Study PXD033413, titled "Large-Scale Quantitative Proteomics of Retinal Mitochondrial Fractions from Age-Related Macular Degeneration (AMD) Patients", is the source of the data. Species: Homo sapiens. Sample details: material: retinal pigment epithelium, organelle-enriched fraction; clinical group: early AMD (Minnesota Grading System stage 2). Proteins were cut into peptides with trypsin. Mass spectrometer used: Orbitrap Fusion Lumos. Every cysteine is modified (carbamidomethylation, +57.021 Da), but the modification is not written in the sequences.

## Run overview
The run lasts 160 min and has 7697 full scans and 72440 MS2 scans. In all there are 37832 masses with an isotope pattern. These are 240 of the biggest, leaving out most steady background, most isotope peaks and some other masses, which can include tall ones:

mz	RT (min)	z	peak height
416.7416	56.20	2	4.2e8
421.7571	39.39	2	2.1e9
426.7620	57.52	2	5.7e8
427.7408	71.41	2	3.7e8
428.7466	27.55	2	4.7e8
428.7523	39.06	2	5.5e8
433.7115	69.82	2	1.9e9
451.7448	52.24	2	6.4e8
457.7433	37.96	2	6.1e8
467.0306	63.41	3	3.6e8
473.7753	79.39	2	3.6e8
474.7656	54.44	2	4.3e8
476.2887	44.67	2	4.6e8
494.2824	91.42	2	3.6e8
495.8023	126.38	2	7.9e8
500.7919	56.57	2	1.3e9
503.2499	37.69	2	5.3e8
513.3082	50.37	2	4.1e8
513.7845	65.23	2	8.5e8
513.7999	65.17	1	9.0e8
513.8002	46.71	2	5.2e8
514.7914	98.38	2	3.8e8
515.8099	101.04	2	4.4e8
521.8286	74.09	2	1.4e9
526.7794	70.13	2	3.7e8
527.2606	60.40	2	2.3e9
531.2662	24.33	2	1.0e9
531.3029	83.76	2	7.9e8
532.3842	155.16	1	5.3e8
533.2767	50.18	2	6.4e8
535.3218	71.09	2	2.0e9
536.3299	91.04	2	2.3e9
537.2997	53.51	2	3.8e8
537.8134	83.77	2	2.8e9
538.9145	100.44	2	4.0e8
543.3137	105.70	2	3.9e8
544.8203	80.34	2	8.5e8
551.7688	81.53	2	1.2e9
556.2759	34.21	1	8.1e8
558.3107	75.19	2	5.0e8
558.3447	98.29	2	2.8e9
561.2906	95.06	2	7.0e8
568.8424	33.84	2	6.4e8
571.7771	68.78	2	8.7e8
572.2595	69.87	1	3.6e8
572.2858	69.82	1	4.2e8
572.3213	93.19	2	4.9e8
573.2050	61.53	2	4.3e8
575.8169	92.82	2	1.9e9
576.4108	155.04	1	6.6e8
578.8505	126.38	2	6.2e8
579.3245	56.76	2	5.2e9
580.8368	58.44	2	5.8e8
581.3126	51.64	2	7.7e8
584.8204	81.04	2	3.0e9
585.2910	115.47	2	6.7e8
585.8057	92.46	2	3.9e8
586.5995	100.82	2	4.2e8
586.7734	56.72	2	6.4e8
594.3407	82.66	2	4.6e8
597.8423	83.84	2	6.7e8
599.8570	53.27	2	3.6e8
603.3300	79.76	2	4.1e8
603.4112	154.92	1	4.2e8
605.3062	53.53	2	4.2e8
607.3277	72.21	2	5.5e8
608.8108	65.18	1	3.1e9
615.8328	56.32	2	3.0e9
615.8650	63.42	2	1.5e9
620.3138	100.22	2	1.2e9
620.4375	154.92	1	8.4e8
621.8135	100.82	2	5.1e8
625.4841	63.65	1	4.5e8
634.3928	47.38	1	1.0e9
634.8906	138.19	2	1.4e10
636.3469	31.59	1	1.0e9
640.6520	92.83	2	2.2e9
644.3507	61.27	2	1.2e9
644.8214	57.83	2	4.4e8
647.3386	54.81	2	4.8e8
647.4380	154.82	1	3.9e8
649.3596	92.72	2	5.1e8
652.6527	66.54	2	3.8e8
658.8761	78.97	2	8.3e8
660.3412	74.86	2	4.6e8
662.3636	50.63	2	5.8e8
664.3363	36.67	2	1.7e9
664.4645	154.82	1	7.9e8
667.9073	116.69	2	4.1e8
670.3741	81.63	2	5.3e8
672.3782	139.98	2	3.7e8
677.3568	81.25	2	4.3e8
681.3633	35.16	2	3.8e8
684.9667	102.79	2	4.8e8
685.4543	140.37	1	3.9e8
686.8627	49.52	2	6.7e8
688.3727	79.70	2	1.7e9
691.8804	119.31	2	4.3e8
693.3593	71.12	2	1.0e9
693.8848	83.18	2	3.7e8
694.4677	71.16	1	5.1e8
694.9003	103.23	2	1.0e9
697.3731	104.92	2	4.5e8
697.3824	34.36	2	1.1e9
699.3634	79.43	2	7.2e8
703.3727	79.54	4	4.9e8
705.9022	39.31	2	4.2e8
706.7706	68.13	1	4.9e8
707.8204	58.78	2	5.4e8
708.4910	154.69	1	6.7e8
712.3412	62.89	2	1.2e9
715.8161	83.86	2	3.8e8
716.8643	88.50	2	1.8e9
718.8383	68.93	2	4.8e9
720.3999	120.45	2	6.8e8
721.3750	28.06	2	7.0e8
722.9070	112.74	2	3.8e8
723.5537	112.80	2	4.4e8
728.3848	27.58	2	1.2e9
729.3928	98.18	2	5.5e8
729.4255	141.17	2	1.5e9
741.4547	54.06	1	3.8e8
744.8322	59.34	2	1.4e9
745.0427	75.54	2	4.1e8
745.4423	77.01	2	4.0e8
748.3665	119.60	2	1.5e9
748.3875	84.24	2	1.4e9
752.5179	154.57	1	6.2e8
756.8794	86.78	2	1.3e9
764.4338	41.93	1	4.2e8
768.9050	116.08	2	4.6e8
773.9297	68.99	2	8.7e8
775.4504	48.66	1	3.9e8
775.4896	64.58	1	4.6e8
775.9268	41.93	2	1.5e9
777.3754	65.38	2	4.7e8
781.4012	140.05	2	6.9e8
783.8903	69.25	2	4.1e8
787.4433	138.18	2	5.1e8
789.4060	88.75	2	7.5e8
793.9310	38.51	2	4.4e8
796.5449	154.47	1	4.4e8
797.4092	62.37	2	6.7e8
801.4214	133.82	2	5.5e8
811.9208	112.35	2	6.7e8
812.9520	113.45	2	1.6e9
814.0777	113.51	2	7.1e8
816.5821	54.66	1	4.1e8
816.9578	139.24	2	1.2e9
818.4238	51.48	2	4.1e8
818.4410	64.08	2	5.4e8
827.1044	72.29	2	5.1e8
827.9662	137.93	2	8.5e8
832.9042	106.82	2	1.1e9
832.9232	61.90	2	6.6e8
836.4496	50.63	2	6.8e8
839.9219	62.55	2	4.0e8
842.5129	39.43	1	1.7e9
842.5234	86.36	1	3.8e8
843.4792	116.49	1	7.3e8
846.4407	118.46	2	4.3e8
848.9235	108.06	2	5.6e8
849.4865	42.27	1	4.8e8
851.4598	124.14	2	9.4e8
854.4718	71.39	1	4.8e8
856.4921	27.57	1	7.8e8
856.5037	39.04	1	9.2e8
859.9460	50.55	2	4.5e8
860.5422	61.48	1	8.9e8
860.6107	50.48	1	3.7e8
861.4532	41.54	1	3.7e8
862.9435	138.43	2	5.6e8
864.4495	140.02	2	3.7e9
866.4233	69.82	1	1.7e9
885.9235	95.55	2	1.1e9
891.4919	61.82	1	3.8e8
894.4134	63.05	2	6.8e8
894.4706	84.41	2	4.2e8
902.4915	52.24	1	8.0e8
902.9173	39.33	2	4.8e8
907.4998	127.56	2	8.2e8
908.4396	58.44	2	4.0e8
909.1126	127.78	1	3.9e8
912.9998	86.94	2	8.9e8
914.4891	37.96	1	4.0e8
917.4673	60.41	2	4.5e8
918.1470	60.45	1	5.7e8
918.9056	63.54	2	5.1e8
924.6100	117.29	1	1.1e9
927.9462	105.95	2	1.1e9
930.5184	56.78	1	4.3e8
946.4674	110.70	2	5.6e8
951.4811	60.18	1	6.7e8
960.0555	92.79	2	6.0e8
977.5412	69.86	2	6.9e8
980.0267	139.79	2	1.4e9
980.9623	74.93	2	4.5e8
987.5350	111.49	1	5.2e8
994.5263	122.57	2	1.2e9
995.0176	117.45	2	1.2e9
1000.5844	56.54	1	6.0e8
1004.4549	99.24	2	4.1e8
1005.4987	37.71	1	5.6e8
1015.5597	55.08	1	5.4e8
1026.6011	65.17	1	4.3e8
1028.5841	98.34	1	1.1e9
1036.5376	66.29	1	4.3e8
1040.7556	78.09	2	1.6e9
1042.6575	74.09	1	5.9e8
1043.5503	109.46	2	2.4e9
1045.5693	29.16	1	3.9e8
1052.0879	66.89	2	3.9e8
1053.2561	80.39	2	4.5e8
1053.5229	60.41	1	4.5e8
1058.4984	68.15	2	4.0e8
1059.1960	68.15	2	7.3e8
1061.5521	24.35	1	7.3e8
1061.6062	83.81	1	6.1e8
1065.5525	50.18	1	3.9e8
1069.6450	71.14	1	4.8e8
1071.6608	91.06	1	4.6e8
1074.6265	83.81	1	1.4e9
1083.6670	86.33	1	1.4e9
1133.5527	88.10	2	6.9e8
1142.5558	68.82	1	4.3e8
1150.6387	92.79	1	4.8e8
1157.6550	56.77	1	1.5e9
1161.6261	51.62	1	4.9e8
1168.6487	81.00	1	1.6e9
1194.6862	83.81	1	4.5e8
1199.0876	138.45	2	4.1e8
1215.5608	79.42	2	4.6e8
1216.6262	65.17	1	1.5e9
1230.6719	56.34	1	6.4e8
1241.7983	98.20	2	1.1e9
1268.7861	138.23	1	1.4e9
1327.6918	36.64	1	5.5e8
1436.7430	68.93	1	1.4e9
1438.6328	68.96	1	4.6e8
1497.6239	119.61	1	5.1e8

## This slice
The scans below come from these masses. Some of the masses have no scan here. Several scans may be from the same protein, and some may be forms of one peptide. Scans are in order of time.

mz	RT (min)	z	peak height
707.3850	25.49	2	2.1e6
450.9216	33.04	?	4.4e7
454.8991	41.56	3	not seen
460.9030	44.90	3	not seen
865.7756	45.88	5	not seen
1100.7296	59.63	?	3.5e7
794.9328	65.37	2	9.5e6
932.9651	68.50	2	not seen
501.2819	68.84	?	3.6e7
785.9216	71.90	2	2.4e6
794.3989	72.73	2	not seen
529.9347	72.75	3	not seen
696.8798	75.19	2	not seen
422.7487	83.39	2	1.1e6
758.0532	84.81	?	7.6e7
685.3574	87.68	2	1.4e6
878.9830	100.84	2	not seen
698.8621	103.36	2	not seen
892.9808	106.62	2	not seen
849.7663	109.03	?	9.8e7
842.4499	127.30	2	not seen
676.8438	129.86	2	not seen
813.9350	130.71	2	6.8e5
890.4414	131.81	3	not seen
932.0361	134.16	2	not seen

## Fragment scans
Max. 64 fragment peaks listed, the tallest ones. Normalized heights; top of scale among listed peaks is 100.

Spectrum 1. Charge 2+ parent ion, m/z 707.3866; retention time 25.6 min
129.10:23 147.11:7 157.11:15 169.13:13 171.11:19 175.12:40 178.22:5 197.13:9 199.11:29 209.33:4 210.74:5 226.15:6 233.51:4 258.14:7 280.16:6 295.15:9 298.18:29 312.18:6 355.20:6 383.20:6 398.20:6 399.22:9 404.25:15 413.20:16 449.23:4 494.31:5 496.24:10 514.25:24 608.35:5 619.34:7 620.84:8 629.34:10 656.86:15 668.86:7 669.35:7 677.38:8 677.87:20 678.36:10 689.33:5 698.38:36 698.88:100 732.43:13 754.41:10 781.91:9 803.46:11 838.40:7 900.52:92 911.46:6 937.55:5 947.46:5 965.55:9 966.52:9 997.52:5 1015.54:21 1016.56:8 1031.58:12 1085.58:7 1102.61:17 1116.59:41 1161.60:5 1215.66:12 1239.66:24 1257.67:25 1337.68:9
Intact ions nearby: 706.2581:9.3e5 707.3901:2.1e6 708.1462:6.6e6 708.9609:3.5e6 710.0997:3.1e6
Candidate: RPEEVALGLHHR (confidence 95%)
Marked peaks:
  157.11 y1-H2O
  175.12 y1
  295.15 y2-NH3
  312.18 y2
  355.20 a3
  383.20 b3
  449.23 y3
  619.34 y5
  620.84 y11-NH3²⁺
  629.34 y11²⁺
  698.38 precursor-H2O²⁺
  698.88 precursor-NH3²⁺
  732.43 y6
  803.46 y7
  937.55 a9
  965.55 b9
  1031.58 y9
  1085.58 b10-NH3
  1102.61 b10
  1239.66 b11
  1257.67 y11
Probably mixed in: TPVTDPATGAVKEK/2 at m/z 707.38, with y1 147.11, b2 199.11, b3 298.18, b4 399.22, y3 404.25, b5 514.25, y9 900.52, y10 1015.54, y11 1116.59, y12 1215.66

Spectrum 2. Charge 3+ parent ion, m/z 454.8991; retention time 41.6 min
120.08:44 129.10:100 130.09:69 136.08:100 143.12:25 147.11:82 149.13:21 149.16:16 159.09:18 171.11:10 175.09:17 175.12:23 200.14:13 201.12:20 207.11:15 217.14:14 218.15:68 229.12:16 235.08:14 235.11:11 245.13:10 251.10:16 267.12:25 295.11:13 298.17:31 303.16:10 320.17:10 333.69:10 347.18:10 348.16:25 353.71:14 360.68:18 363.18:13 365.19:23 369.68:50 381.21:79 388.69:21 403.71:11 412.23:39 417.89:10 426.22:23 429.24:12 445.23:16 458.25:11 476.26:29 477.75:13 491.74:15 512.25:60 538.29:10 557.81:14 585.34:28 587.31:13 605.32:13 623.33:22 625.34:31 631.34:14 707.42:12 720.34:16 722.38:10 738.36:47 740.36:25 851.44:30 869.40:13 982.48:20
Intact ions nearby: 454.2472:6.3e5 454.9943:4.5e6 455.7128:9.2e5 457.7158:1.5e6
Candidate: LD(-18.01)HKFDLMYAK (confidence 80%)
Marked peaks:
  120.08 immonium F
  129.10 y1-H2O
  130.09 y1-NH3
  136.08 immonium Y
  147.11 y1
  200.14 y2-H2O
  201.12 y2-NH3
  207.11 YA-CO internal
  217.14 LM-CO internal
  218.15 y2
  229.12 DL internal
  235.08 D(-18.01)H internal
  235.11 YA internal
  245.13 LM internal
  267.12 MY-CO internal
  295.11 MY internal
  303.16 b5-H2O²⁺
  320.17 a3
  348.16 b3
  360.68 b6-H2O²⁺
  363.18 D(-18.01)HK internal
  369.68 b6²⁺
  381.21 y3
  426.22 b7²⁺
  458.25 b4-H2O
  476.26 b4
  491.74 b8²⁺
  512.25 y4
  605.32 b5-H2O
  623.33 b5
  625.34 y5
  720.34 b6-H2O
  738.36 b6
  740.36 y6
  851.44 b7
  982.48 b8

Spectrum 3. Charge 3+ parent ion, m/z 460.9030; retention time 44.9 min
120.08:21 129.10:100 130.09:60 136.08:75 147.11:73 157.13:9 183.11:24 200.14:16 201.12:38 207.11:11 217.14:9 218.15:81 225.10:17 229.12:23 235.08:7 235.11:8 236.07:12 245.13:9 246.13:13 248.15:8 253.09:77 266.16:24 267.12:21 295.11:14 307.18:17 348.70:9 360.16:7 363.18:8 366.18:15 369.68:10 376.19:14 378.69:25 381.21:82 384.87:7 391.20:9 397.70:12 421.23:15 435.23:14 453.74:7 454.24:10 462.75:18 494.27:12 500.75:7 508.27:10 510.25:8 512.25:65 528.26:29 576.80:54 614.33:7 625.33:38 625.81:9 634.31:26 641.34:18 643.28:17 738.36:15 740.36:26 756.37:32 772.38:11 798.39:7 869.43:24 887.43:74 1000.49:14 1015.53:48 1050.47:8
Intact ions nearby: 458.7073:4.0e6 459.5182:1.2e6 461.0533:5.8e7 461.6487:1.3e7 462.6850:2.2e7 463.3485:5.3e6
Candidate: LDHKFDLMYAK (confidence 99%)
Marked peaks:
  120.08 immonium F
  129.10 y1-H2O
  130.09 y1-NH3
  136.08 immonium Y
  147.11 y1
  200.14 y2-H2O
  201.12 a2
  207.11 YA-CO internal
  217.14 LM-CO internal
  218.15 y2
  225.10 DH-CO internal
  229.12 b2
  235.11 YA internal
  245.13 LM internal
  253.09 DH internal
  266.16 HK internal
  267.12 MY-CO internal
  295.11 MY internal
  360.16 DLM internal
  366.18 b3
  369.68 b6-H2O²⁺
  378.69 b6²⁺
  381.21 y3
  384.87 y9³⁺
  391.20 KFD internal
  435.23 b7²⁺
  494.27 b4
  500.75 b8²⁺
  508.27 y8²⁺
  512.25 y4
  528.26 DHKF internal
  576.80 y9²⁺
  634.31 y10²⁺
  641.34 b5
  738.36 b6-H2O
  740.36 y6
  756.37 b6
  887.43 y7
  1000.49 b8
  1015.53 y8

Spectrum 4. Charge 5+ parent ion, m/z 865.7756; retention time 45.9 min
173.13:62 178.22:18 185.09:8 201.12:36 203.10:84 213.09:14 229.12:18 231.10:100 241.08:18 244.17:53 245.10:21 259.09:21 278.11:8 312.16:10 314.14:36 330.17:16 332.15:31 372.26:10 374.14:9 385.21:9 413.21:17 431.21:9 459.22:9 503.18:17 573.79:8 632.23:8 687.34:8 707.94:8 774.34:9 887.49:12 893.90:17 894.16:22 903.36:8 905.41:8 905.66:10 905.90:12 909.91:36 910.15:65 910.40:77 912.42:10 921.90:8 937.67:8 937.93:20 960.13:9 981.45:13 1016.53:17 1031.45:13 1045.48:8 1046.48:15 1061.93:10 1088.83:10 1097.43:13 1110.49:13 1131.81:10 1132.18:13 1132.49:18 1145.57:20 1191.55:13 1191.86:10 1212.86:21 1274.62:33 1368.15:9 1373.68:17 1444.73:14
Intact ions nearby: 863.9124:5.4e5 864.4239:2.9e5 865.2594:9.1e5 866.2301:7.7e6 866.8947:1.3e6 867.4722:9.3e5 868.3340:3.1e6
Candidate: no peptide assigned

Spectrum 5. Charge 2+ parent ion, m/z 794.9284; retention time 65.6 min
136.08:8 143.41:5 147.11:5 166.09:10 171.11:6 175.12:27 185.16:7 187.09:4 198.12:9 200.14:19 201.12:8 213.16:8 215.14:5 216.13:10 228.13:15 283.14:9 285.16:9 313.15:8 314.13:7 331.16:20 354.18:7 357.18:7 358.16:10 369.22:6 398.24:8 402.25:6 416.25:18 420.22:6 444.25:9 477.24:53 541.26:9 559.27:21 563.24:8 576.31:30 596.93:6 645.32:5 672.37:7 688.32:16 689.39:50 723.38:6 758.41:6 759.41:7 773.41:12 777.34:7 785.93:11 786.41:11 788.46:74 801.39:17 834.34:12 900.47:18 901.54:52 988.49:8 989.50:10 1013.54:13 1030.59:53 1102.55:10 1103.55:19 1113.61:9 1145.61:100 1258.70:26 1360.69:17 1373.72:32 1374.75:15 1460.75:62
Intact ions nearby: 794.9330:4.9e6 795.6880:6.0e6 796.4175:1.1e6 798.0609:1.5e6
Candidate: KSDIDEIVLVGGSTR (confidence 99%)
Marked peaks:
  175.12 y1
  185.16 IV-CO internal
  198.12 b2-H2O
  213.16 IV internal
  216.13 b2
  313.15 b3-H2O
  314.13 b3-NH3
  331.16 b3
  358.16 IDE internal
  416.25 a4
  420.22 y4
  444.25 b4
  477.24 y5
  541.26 b5-H2O
  559.27 b5
  576.31 y6
  672.37 y7-NH3
  688.32 b6
  689.39 y7
  773.41 a7
  785.93 precursor-H2O²⁺
  786.41 precursor-NH3²⁺
  788.46 y8
  801.39 b7
  900.47 b8
  901.54 y9
  1013.54 b9
  1030.59 y10
  1145.61 y11
  1258.70 y12
  1373.72 y13
  1460.75 y14

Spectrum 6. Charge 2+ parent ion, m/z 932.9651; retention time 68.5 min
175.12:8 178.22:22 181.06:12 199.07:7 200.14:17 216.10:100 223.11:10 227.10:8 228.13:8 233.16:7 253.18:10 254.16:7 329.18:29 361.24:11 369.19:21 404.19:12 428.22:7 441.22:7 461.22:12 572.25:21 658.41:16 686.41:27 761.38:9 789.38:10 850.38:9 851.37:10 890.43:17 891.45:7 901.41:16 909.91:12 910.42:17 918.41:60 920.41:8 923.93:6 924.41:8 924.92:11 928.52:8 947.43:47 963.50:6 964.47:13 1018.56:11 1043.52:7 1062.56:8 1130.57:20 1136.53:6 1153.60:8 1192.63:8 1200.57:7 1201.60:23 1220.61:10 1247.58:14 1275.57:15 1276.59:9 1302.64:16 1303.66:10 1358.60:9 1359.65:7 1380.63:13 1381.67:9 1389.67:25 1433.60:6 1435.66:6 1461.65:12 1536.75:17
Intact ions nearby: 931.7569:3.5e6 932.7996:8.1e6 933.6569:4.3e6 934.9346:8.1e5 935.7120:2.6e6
Candidate: SQIFSTASDNQPT(+27.99)VTIK (confidence 75%)
Marked peaks:
  199.07 b2-NH3
  216.10 b2
  329.18 b3
  361.24 y3
  686.41 y6
  920.41 b9-NH3
  928.52 y8
  1043.52 y9
  1130.57 y10
  1201.60 y11
  1276.59 b12
  1302.64 y12
  1389.67 y13
  1536.75 y14

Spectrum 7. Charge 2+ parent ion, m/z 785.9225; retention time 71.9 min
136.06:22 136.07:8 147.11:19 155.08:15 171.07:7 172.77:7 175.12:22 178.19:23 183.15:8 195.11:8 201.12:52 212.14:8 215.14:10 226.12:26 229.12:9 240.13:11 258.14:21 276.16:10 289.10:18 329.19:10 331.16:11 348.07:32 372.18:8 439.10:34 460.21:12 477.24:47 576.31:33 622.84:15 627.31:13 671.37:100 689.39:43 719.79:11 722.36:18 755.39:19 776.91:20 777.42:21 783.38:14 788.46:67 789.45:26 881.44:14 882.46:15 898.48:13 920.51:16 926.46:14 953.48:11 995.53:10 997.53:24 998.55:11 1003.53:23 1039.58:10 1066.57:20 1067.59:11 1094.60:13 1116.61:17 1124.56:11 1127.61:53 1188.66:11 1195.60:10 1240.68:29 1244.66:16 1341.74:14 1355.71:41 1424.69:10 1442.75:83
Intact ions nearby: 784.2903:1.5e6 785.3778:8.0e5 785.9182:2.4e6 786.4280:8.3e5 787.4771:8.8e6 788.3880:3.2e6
Compared with scan 5, the neutral mass is about 18.01 Da lighter. The peaks in common include scan 5's b3, y1, y5, y6, y7 and y8. Shifted by that mass: scan 5's b7 to 783.38, b8 to 882.46, b9 to 995.53, y11 to 1127.61, y12 to 1240.68.
Candidate: KSDID(-18.01)EIVLVGGSTR (confidence 80%); KSDIDE(-18.01)IVLVGGSTR (confidence 5%)
The doubt is over which residue is modified.
Marked peaks (top candidate):
  175.12 y1
  331.16 b3
  460.21 y5-NH3
  477.24 y5
  576.31 y6
  689.39 y7
  755.39 a7
  776.91 precursor-H2O²⁺
  777.42 precursor-NH3²⁺
  783.38 b7
  788.46 y8
  882.46 b8
  995.53 b9
  1094.60 b10
  1127.61 y11
  1240.68 y12
  1355.71 y13
  1442.75 y14

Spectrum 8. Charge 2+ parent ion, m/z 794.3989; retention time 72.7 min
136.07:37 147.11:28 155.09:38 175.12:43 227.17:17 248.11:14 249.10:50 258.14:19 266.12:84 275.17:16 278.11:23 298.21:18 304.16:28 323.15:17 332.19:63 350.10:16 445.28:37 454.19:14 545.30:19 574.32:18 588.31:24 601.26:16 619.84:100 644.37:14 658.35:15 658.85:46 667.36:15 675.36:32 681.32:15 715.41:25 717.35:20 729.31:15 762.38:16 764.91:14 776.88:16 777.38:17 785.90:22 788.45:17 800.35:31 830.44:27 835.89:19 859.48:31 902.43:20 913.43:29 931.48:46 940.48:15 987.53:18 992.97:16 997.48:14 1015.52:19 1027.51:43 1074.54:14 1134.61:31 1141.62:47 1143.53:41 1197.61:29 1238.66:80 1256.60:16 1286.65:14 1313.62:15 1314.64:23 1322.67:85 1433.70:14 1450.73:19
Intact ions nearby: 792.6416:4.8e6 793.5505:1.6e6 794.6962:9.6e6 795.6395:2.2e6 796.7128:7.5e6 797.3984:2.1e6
Candidate: HQGMFQALTEIGQK (confidence 99%)
Marked peaks:
  147.11 y1
  248.11 b2-H2O
  249.10 b2-NH3
  258.14 y2-NH3
  266.12 b2
  275.17 y2
  323.15 b3
  332.19 y3
  445.28 y4
  454.19 b4
  574.32 y5
  601.26 b5
  675.36 y6
  717.35 y13-NH3²⁺
  729.31 b6
  785.90 precursor-NH3²⁺
  788.45 y7
  800.35 b7
  859.48 y8
  913.43 b8
  987.53 y9
  1134.61 y10
  1143.53 b10
  1256.60 b11
  1313.62 b12
  1322.67 y12
  1433.70 y13-NH3
  1450.73 y13

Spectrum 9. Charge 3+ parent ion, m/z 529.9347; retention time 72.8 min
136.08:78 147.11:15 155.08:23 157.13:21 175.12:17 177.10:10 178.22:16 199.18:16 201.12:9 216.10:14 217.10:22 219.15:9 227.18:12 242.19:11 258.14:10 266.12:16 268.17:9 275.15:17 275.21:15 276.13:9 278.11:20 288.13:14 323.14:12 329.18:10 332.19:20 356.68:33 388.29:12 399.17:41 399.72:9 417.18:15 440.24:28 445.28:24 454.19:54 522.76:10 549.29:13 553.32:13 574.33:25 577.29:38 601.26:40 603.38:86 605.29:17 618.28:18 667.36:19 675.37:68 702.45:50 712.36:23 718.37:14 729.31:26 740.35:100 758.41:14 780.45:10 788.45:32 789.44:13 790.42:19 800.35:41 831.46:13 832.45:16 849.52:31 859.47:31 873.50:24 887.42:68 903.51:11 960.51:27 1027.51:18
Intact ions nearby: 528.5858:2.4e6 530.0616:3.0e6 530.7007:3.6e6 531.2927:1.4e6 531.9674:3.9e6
Same neutral mass as scan 8, at another charge and at about the same time. Recurring here: scan 8's b5, b6, b7, y1, y3, y4, y6 and y7.
Candidate: HQGMFQALTEIGQK (confidence 99%)
Marked peaks:
  147.11 y1
  258.14 y2-NH3
  266.12 b2
  323.14 b3
  329.18 y6-H2O²⁺
  332.19 y3
  445.28 y4
  454.19 b4
  601.26 b5
  675.37 y6
  729.31 b6
  788.45 y7
  800.35 b7

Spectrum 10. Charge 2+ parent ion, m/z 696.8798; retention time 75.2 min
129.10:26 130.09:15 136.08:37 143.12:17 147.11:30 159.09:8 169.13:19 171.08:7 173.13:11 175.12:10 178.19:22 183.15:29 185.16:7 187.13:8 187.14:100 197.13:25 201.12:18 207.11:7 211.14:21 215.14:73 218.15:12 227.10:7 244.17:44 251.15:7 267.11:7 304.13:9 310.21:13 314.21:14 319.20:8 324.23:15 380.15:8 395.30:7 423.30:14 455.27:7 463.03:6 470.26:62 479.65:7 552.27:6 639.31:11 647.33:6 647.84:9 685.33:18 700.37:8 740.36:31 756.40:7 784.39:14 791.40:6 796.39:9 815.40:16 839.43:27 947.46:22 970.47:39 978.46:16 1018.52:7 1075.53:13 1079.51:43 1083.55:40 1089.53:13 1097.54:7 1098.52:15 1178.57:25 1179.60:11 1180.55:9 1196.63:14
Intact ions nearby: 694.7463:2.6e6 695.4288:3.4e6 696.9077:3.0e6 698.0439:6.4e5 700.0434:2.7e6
Candidate: VPILMVTSGGYQK (confidence 99%)
Marked peaks:
  129.10 y1-H2O
  130.09 y1-NH3
  136.08 immonium Y
  147.11 y1
  169.13 a2
  197.13 b2
  310.21 b3
  324.23 PIL internal
  395.30 a4
  423.30 b4
  455.27 PILM internal
  552.27 y5
  639.31 y6
  740.36 y7
  839.43 y8
  970.47 y9
  1083.55 y10
  1179.60 y11-NH3
  1196.63 y11

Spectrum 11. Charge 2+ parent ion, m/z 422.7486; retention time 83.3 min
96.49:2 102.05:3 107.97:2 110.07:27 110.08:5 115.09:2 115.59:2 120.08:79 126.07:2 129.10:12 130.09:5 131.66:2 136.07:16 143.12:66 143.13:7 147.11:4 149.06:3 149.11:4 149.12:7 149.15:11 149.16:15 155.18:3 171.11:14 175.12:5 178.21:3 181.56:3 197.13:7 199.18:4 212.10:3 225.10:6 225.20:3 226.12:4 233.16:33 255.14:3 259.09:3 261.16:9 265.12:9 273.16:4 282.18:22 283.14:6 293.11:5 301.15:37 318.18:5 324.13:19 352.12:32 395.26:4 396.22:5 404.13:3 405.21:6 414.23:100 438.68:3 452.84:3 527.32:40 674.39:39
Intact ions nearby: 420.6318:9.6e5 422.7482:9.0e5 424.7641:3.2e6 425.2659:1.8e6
Candidate: GLFIID(-18.01)GK (confidence 85%)
Marked peaks:
  120.08 immonium F
  129.10 y1-H2O
  130.09 y1-NH3
  143.12 a2
  147.11 y1
  171.11 b2
  233.16 LF-CO internal
  261.16 LF internal
  283.14 y3-H2O
  301.15 y3
  318.18 b3
  396.22 y4-H2O
  414.23 y4
  527.32 y5
  674.39 y6

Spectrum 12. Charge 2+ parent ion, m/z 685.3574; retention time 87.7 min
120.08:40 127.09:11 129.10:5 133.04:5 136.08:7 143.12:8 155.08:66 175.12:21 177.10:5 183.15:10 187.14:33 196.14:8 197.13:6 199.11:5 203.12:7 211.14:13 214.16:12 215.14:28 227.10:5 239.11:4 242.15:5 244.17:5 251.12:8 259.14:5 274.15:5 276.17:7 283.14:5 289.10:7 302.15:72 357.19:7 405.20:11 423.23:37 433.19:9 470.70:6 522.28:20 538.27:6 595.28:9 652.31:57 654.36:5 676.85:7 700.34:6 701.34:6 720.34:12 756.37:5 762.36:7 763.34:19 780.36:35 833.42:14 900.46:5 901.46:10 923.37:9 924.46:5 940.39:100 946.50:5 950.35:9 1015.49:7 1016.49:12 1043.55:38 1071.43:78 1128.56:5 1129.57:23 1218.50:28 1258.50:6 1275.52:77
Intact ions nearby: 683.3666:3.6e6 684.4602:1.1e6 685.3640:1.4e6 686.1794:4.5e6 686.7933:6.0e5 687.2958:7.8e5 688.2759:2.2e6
Candidate: QILDSLQAYYR (confidence 90%)
Marked peaks:
  136.08 immonium Y
  175.12 y1
  214.16 a2
  242.15 b2
  676.85 precursor-NH3²⁺
  700.34 y5
  900.46 y7
  1015.49 y8
  1128.56 y9

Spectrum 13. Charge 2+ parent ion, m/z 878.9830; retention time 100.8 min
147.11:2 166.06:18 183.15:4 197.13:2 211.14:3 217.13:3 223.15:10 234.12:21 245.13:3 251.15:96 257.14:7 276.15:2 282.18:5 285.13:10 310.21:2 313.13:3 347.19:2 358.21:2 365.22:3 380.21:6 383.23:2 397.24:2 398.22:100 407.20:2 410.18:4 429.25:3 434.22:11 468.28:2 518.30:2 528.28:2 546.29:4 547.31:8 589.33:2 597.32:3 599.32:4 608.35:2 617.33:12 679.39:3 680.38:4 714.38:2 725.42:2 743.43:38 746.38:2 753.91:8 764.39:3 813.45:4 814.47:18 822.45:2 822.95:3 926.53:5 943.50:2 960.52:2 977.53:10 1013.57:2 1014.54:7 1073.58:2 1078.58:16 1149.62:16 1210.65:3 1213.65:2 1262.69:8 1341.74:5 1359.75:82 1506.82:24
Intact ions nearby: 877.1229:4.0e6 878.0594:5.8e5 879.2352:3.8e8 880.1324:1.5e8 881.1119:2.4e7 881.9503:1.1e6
Candidate: IHFPLATYAPVISAEK (confidence 99%)
Marked peaks:
  147.11 y1
  183.15 PL-CO internal
  197.13 PV internal
  211.14 PL internal
  217.13 FP-CO internal
  223.15 a2
  245.13 FP internal
  251.15 b2
  257.14 HF-CO internal
  276.15 y2
  282.18 PLA internal
  285.13 HF internal
  310.21 PVI internal
  347.19 y3
  358.21 FPL internal
  380.21 b3-H2O
  383.23 PLAT internal
  397.24 PVIS internal
  398.22 b3
  407.20 ATYA internal
  429.25 FPLA internal
  434.22 y4
  468.28 PVISA internal
  546.29 PLATY internal
  547.31 y5
  597.32 PVISAE internal
  608.35 b5
  617.33 PLATYA internal
  679.39 b6
  680.38 y13²⁺
  725.42 y7-H2O
  743.43 y7
  753.91 y14²⁺
  814.47 y8
  822.45 y15²⁺
  822.95 y15²⁺ 13C
  943.50 b8
  977.53 y9
  1014.54 b9
  1078.58 y10
  1149.62 y11
  1210.65 b11
  1262.69 y12
  1341.74 y13-H2O
  1359.75 y13
  1506.82 y14

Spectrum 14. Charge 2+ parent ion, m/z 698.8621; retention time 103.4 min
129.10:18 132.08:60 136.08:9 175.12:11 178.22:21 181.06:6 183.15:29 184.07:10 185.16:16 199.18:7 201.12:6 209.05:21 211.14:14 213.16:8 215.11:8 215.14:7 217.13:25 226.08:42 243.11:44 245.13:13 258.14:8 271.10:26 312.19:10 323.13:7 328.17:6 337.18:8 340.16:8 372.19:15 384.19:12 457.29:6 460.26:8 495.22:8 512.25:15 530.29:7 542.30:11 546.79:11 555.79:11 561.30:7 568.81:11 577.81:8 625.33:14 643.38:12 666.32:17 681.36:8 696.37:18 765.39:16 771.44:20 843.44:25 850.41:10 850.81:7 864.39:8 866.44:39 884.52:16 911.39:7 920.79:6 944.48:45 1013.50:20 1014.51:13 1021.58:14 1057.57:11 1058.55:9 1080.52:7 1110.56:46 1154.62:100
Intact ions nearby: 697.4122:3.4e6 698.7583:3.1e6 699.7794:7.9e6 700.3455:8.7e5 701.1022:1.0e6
Candidate: NQPLTFALQLHD (confidence 99%)
Marked peaks:
  215.11 a2
  226.08 b2-NH3
  243.11 b2
  271.10 y2
  312.19 PLT internal
  323.13 b3-NH3
  340.16 b3
  384.19 y3
  495.22 y4-NH3
  512.25 y4
  568.81 y10-H2O²⁺
  577.81 y10²⁺
  625.33 y5
  643.38 PLTFAL internal
  696.37 y6
  843.44 y7
  944.48 y8
  1057.57 y9
  1154.62 y10

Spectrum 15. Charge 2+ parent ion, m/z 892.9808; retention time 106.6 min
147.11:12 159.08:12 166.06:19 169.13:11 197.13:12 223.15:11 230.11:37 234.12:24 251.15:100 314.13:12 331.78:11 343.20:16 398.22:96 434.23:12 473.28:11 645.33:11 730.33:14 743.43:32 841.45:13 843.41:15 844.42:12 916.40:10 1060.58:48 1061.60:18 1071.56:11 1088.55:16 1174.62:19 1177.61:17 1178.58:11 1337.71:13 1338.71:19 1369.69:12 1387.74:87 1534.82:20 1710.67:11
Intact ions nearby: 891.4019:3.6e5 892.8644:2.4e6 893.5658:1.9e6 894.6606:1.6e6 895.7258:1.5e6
Candidate: IHFPLAT(+27.99)YAPVISAEK (confidence 35%)
Marked peaks:
  147.11 y1
  159.08 SA internal
  169.13 PV-CO internal
  197.13 PV internal
  223.15 a2
  251.15 b2
  398.22 b3
  434.23 y4
  645.33 PLAT(+27.99)YA internal
  743.43 y7
  1177.61 y11
  1387.74 y13
  1534.82 y14

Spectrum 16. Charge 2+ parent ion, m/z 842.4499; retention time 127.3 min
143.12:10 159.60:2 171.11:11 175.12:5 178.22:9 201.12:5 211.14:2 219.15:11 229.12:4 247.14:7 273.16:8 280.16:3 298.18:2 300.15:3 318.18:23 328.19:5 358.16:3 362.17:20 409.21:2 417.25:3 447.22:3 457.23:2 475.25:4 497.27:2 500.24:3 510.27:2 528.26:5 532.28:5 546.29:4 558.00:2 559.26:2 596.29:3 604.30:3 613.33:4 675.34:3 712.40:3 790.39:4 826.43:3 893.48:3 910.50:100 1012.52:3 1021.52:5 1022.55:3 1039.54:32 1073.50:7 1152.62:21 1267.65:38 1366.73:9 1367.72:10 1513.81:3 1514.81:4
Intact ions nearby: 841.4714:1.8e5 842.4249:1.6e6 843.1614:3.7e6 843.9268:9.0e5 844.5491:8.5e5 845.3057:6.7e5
Candidate: AVFVDLEPTVID(-18.01)EVR (confidence 80%); AVFVDLEPTVIDE(-18.01)VR (confidence 5%)
The doubt is over which residue is modified.
Marked peaks (top candidate):
  143.12 a2
  171.11 b2
  175.12 y1
  201.12 TV internal
  219.15 VF-CO internal
  229.12 DL internal
  247.14 VF internal
  280.16 PTV-H2O internal
  298.18 PTV internal
  318.18 b3
  328.19 VDL internal
  358.16 DLE internal
  362.17 FVD internal
  417.25 b4
  457.23 VDLE internal
  475.25 FVDL internal
  500.24 y4
  532.28 b5
  596.29 y5-NH3
  613.33 y5
  675.34 y12-NH3²⁺
  712.40 y6
  893.48 y8-NH3
  910.50 y8
  1021.52 y9-H2O
  1039.54 y9
  1152.62 y10
  1267.65 y11
  1366.73 y12
  1367.72 y12 13C

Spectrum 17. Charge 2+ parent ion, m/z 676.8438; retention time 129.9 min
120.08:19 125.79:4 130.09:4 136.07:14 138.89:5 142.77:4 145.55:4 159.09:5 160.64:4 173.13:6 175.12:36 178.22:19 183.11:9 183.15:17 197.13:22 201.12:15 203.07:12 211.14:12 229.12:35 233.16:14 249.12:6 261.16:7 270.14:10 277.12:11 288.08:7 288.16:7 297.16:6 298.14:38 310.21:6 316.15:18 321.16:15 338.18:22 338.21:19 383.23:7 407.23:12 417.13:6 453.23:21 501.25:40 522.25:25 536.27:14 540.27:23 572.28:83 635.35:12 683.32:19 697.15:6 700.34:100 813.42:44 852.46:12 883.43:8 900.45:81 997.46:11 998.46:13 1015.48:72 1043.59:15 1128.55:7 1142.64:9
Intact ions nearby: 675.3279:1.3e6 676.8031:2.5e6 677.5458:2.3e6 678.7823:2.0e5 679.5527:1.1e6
Relative to scan 12, the neutral mass is about 17.03 Da lighter. Recurring here: that scan's y1, y5, y7, y8 and y9.
Candidate: (-17.03)-QILDSLQAYYR (confidence 99%)
Marked peaks:
  136.07 immonium Y
  173.13 SL-CO internal
  175.12 y1
  183.11 SL-H2O internal
  197.13 a2
  201.12 SL internal
  203.07 DS internal
  229.12 LD internal
  298.14 LDS-H2O internal
  310.21 a3
  316.15 LDS internal
  321.16 y2-NH3
  338.18 y2
  338.21 b3
  453.23 b4
  501.25 y3
  522.25 b5-H2O
  540.27 b5
  572.28 y4
  683.32 y5-NH3
  700.34 y5
  813.42 y6
  883.43 y7-NH3
  900.45 y7
  997.46 y8-H2O
  998.46 y8-NH3
  1015.48 y8
  1128.55 y9

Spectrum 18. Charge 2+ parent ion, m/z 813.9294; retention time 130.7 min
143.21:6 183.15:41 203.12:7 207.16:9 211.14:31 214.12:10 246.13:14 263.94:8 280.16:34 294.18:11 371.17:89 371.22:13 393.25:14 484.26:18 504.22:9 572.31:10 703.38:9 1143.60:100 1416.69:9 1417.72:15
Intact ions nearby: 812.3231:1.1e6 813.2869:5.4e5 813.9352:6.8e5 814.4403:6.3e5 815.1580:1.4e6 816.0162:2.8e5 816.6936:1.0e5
Candidate: PLCIPELTWEQLK (confidence 85%)
Marked peaks:
  183.15 a2
  211.14 b2
  371.17 b3
  484.26 b4
  572.31 y9²⁺
  703.38 y5
  1143.60 y9

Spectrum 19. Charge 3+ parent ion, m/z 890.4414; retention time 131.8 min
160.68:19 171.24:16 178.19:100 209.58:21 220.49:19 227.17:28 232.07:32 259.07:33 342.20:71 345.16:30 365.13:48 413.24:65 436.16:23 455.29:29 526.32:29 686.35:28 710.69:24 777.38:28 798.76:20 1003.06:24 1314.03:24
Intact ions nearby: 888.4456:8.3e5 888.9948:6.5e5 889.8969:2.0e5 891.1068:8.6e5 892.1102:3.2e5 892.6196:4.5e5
Candidate: no reliable match

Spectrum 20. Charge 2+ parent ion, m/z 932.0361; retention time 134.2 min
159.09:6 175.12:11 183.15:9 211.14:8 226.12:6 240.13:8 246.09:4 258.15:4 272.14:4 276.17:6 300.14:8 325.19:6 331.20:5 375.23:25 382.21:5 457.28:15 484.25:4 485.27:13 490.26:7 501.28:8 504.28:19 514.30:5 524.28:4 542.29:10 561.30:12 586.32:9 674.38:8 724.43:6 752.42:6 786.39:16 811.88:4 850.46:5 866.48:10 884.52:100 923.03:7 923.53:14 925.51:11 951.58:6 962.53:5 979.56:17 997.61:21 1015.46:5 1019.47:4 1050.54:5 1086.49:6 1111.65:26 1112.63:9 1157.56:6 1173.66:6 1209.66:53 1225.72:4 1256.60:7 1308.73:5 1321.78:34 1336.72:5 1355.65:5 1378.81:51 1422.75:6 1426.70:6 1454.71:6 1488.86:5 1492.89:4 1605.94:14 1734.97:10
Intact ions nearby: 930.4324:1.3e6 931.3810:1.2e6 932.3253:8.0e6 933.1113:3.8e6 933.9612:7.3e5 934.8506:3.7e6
Candidate: KEGGLGPLNIPLLADVTR (confidence 99%)
Marked peaks:
  175.12 y1
  183.15 PL-CO internal
  211.14 PL internal
  240.13 b2-H2O
  258.15 b2
  276.17 y2
  325.19 PLN internal
  375.23 y3
  382.21 GPLN internal
  457.28 a5
  485.27 b5
  490.26 y4
  524.28 b6-H2O
  542.29 b6
  561.30 y5
  674.38 y6
  724.43 a8
  752.42 b8
  866.48 b9
  884.52 y8
  923.03 precursor-H2O²⁺
  923.53 precursor-NH3²⁺
  962.53 b10-NH3
  979.56 b10
  997.61 y9
  1111.65 y10
  1321.78 y12
  1378.81 y13
  1488.86 b15
  1605.94 y16
  1734.97 y17

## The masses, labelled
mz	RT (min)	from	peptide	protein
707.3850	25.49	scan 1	RPEEVALGLHHR	CCDC51
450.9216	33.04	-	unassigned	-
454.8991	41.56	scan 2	LD(-18.01)HKFDLMYAK (uncertain)	TUBA1A (or a close relative), if the peptide is right
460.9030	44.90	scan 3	LDHKFDLMYAK	TUBA1A (or a close relative)
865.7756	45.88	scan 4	unassigned	-
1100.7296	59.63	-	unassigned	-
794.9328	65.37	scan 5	KSDIDEIVLVGGSTR	HSPA5
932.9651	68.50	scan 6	SQIFSTASDNQPT(+27.99)VTIK (uncertain)	HSPA5, if the peptide is right
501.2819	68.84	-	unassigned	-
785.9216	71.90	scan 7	KSDID(-18.01)EIVLVGGSTR (site uncertain)	HSPA5
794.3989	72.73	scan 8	HQGMFQALTEIGQK	SLC25A35
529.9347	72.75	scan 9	HQGMFQALTEIGQK	SLC25A35
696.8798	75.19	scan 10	VPILMVTSGGYQK	HDAC11
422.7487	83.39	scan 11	GLFIID(-18.01)GK	PRDX2
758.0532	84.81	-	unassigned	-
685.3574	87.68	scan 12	QILDSLQAYYR	IMPG1
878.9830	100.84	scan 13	IHFPLATYAPVISAEK	TUBA1A (or a close relative)
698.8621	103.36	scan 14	NQPLTFALQLHD	PMEL
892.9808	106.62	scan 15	IHFPLAT(+27.99)YAPVISAEK (only a guess)	TUBA1A (or a close relative), if the peptide is right
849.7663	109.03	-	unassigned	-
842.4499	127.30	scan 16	AVFVDLEPTVID(-18.01)EVR (site uncertain)	TUBA1A (or a close relative)
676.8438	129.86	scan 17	(-17.03)-QILDSLQAYYR	IMPG1
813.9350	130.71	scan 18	PLCIPELTWEQLK	PITRM1
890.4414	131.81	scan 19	unassigned	-
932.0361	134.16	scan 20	KEGGLGPLNIPLLADVTR	PRDX2

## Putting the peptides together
- Scans 3, 13 and 16: 3 peptides of Tubulin alpha-1A chain (TUBA1A, Q71U36). These scans cover residues 65-79, 265-280 and 391-401 of its 451 residues. Each could also come from a close relative. Scans 2 and 15 may belong here too.
- Scans 11 and 20: 2 peptides of Peroxiredoxin-2 (PRDX2, P32119). These scans cover residues 92-109 and 128-135 of its 198 residues.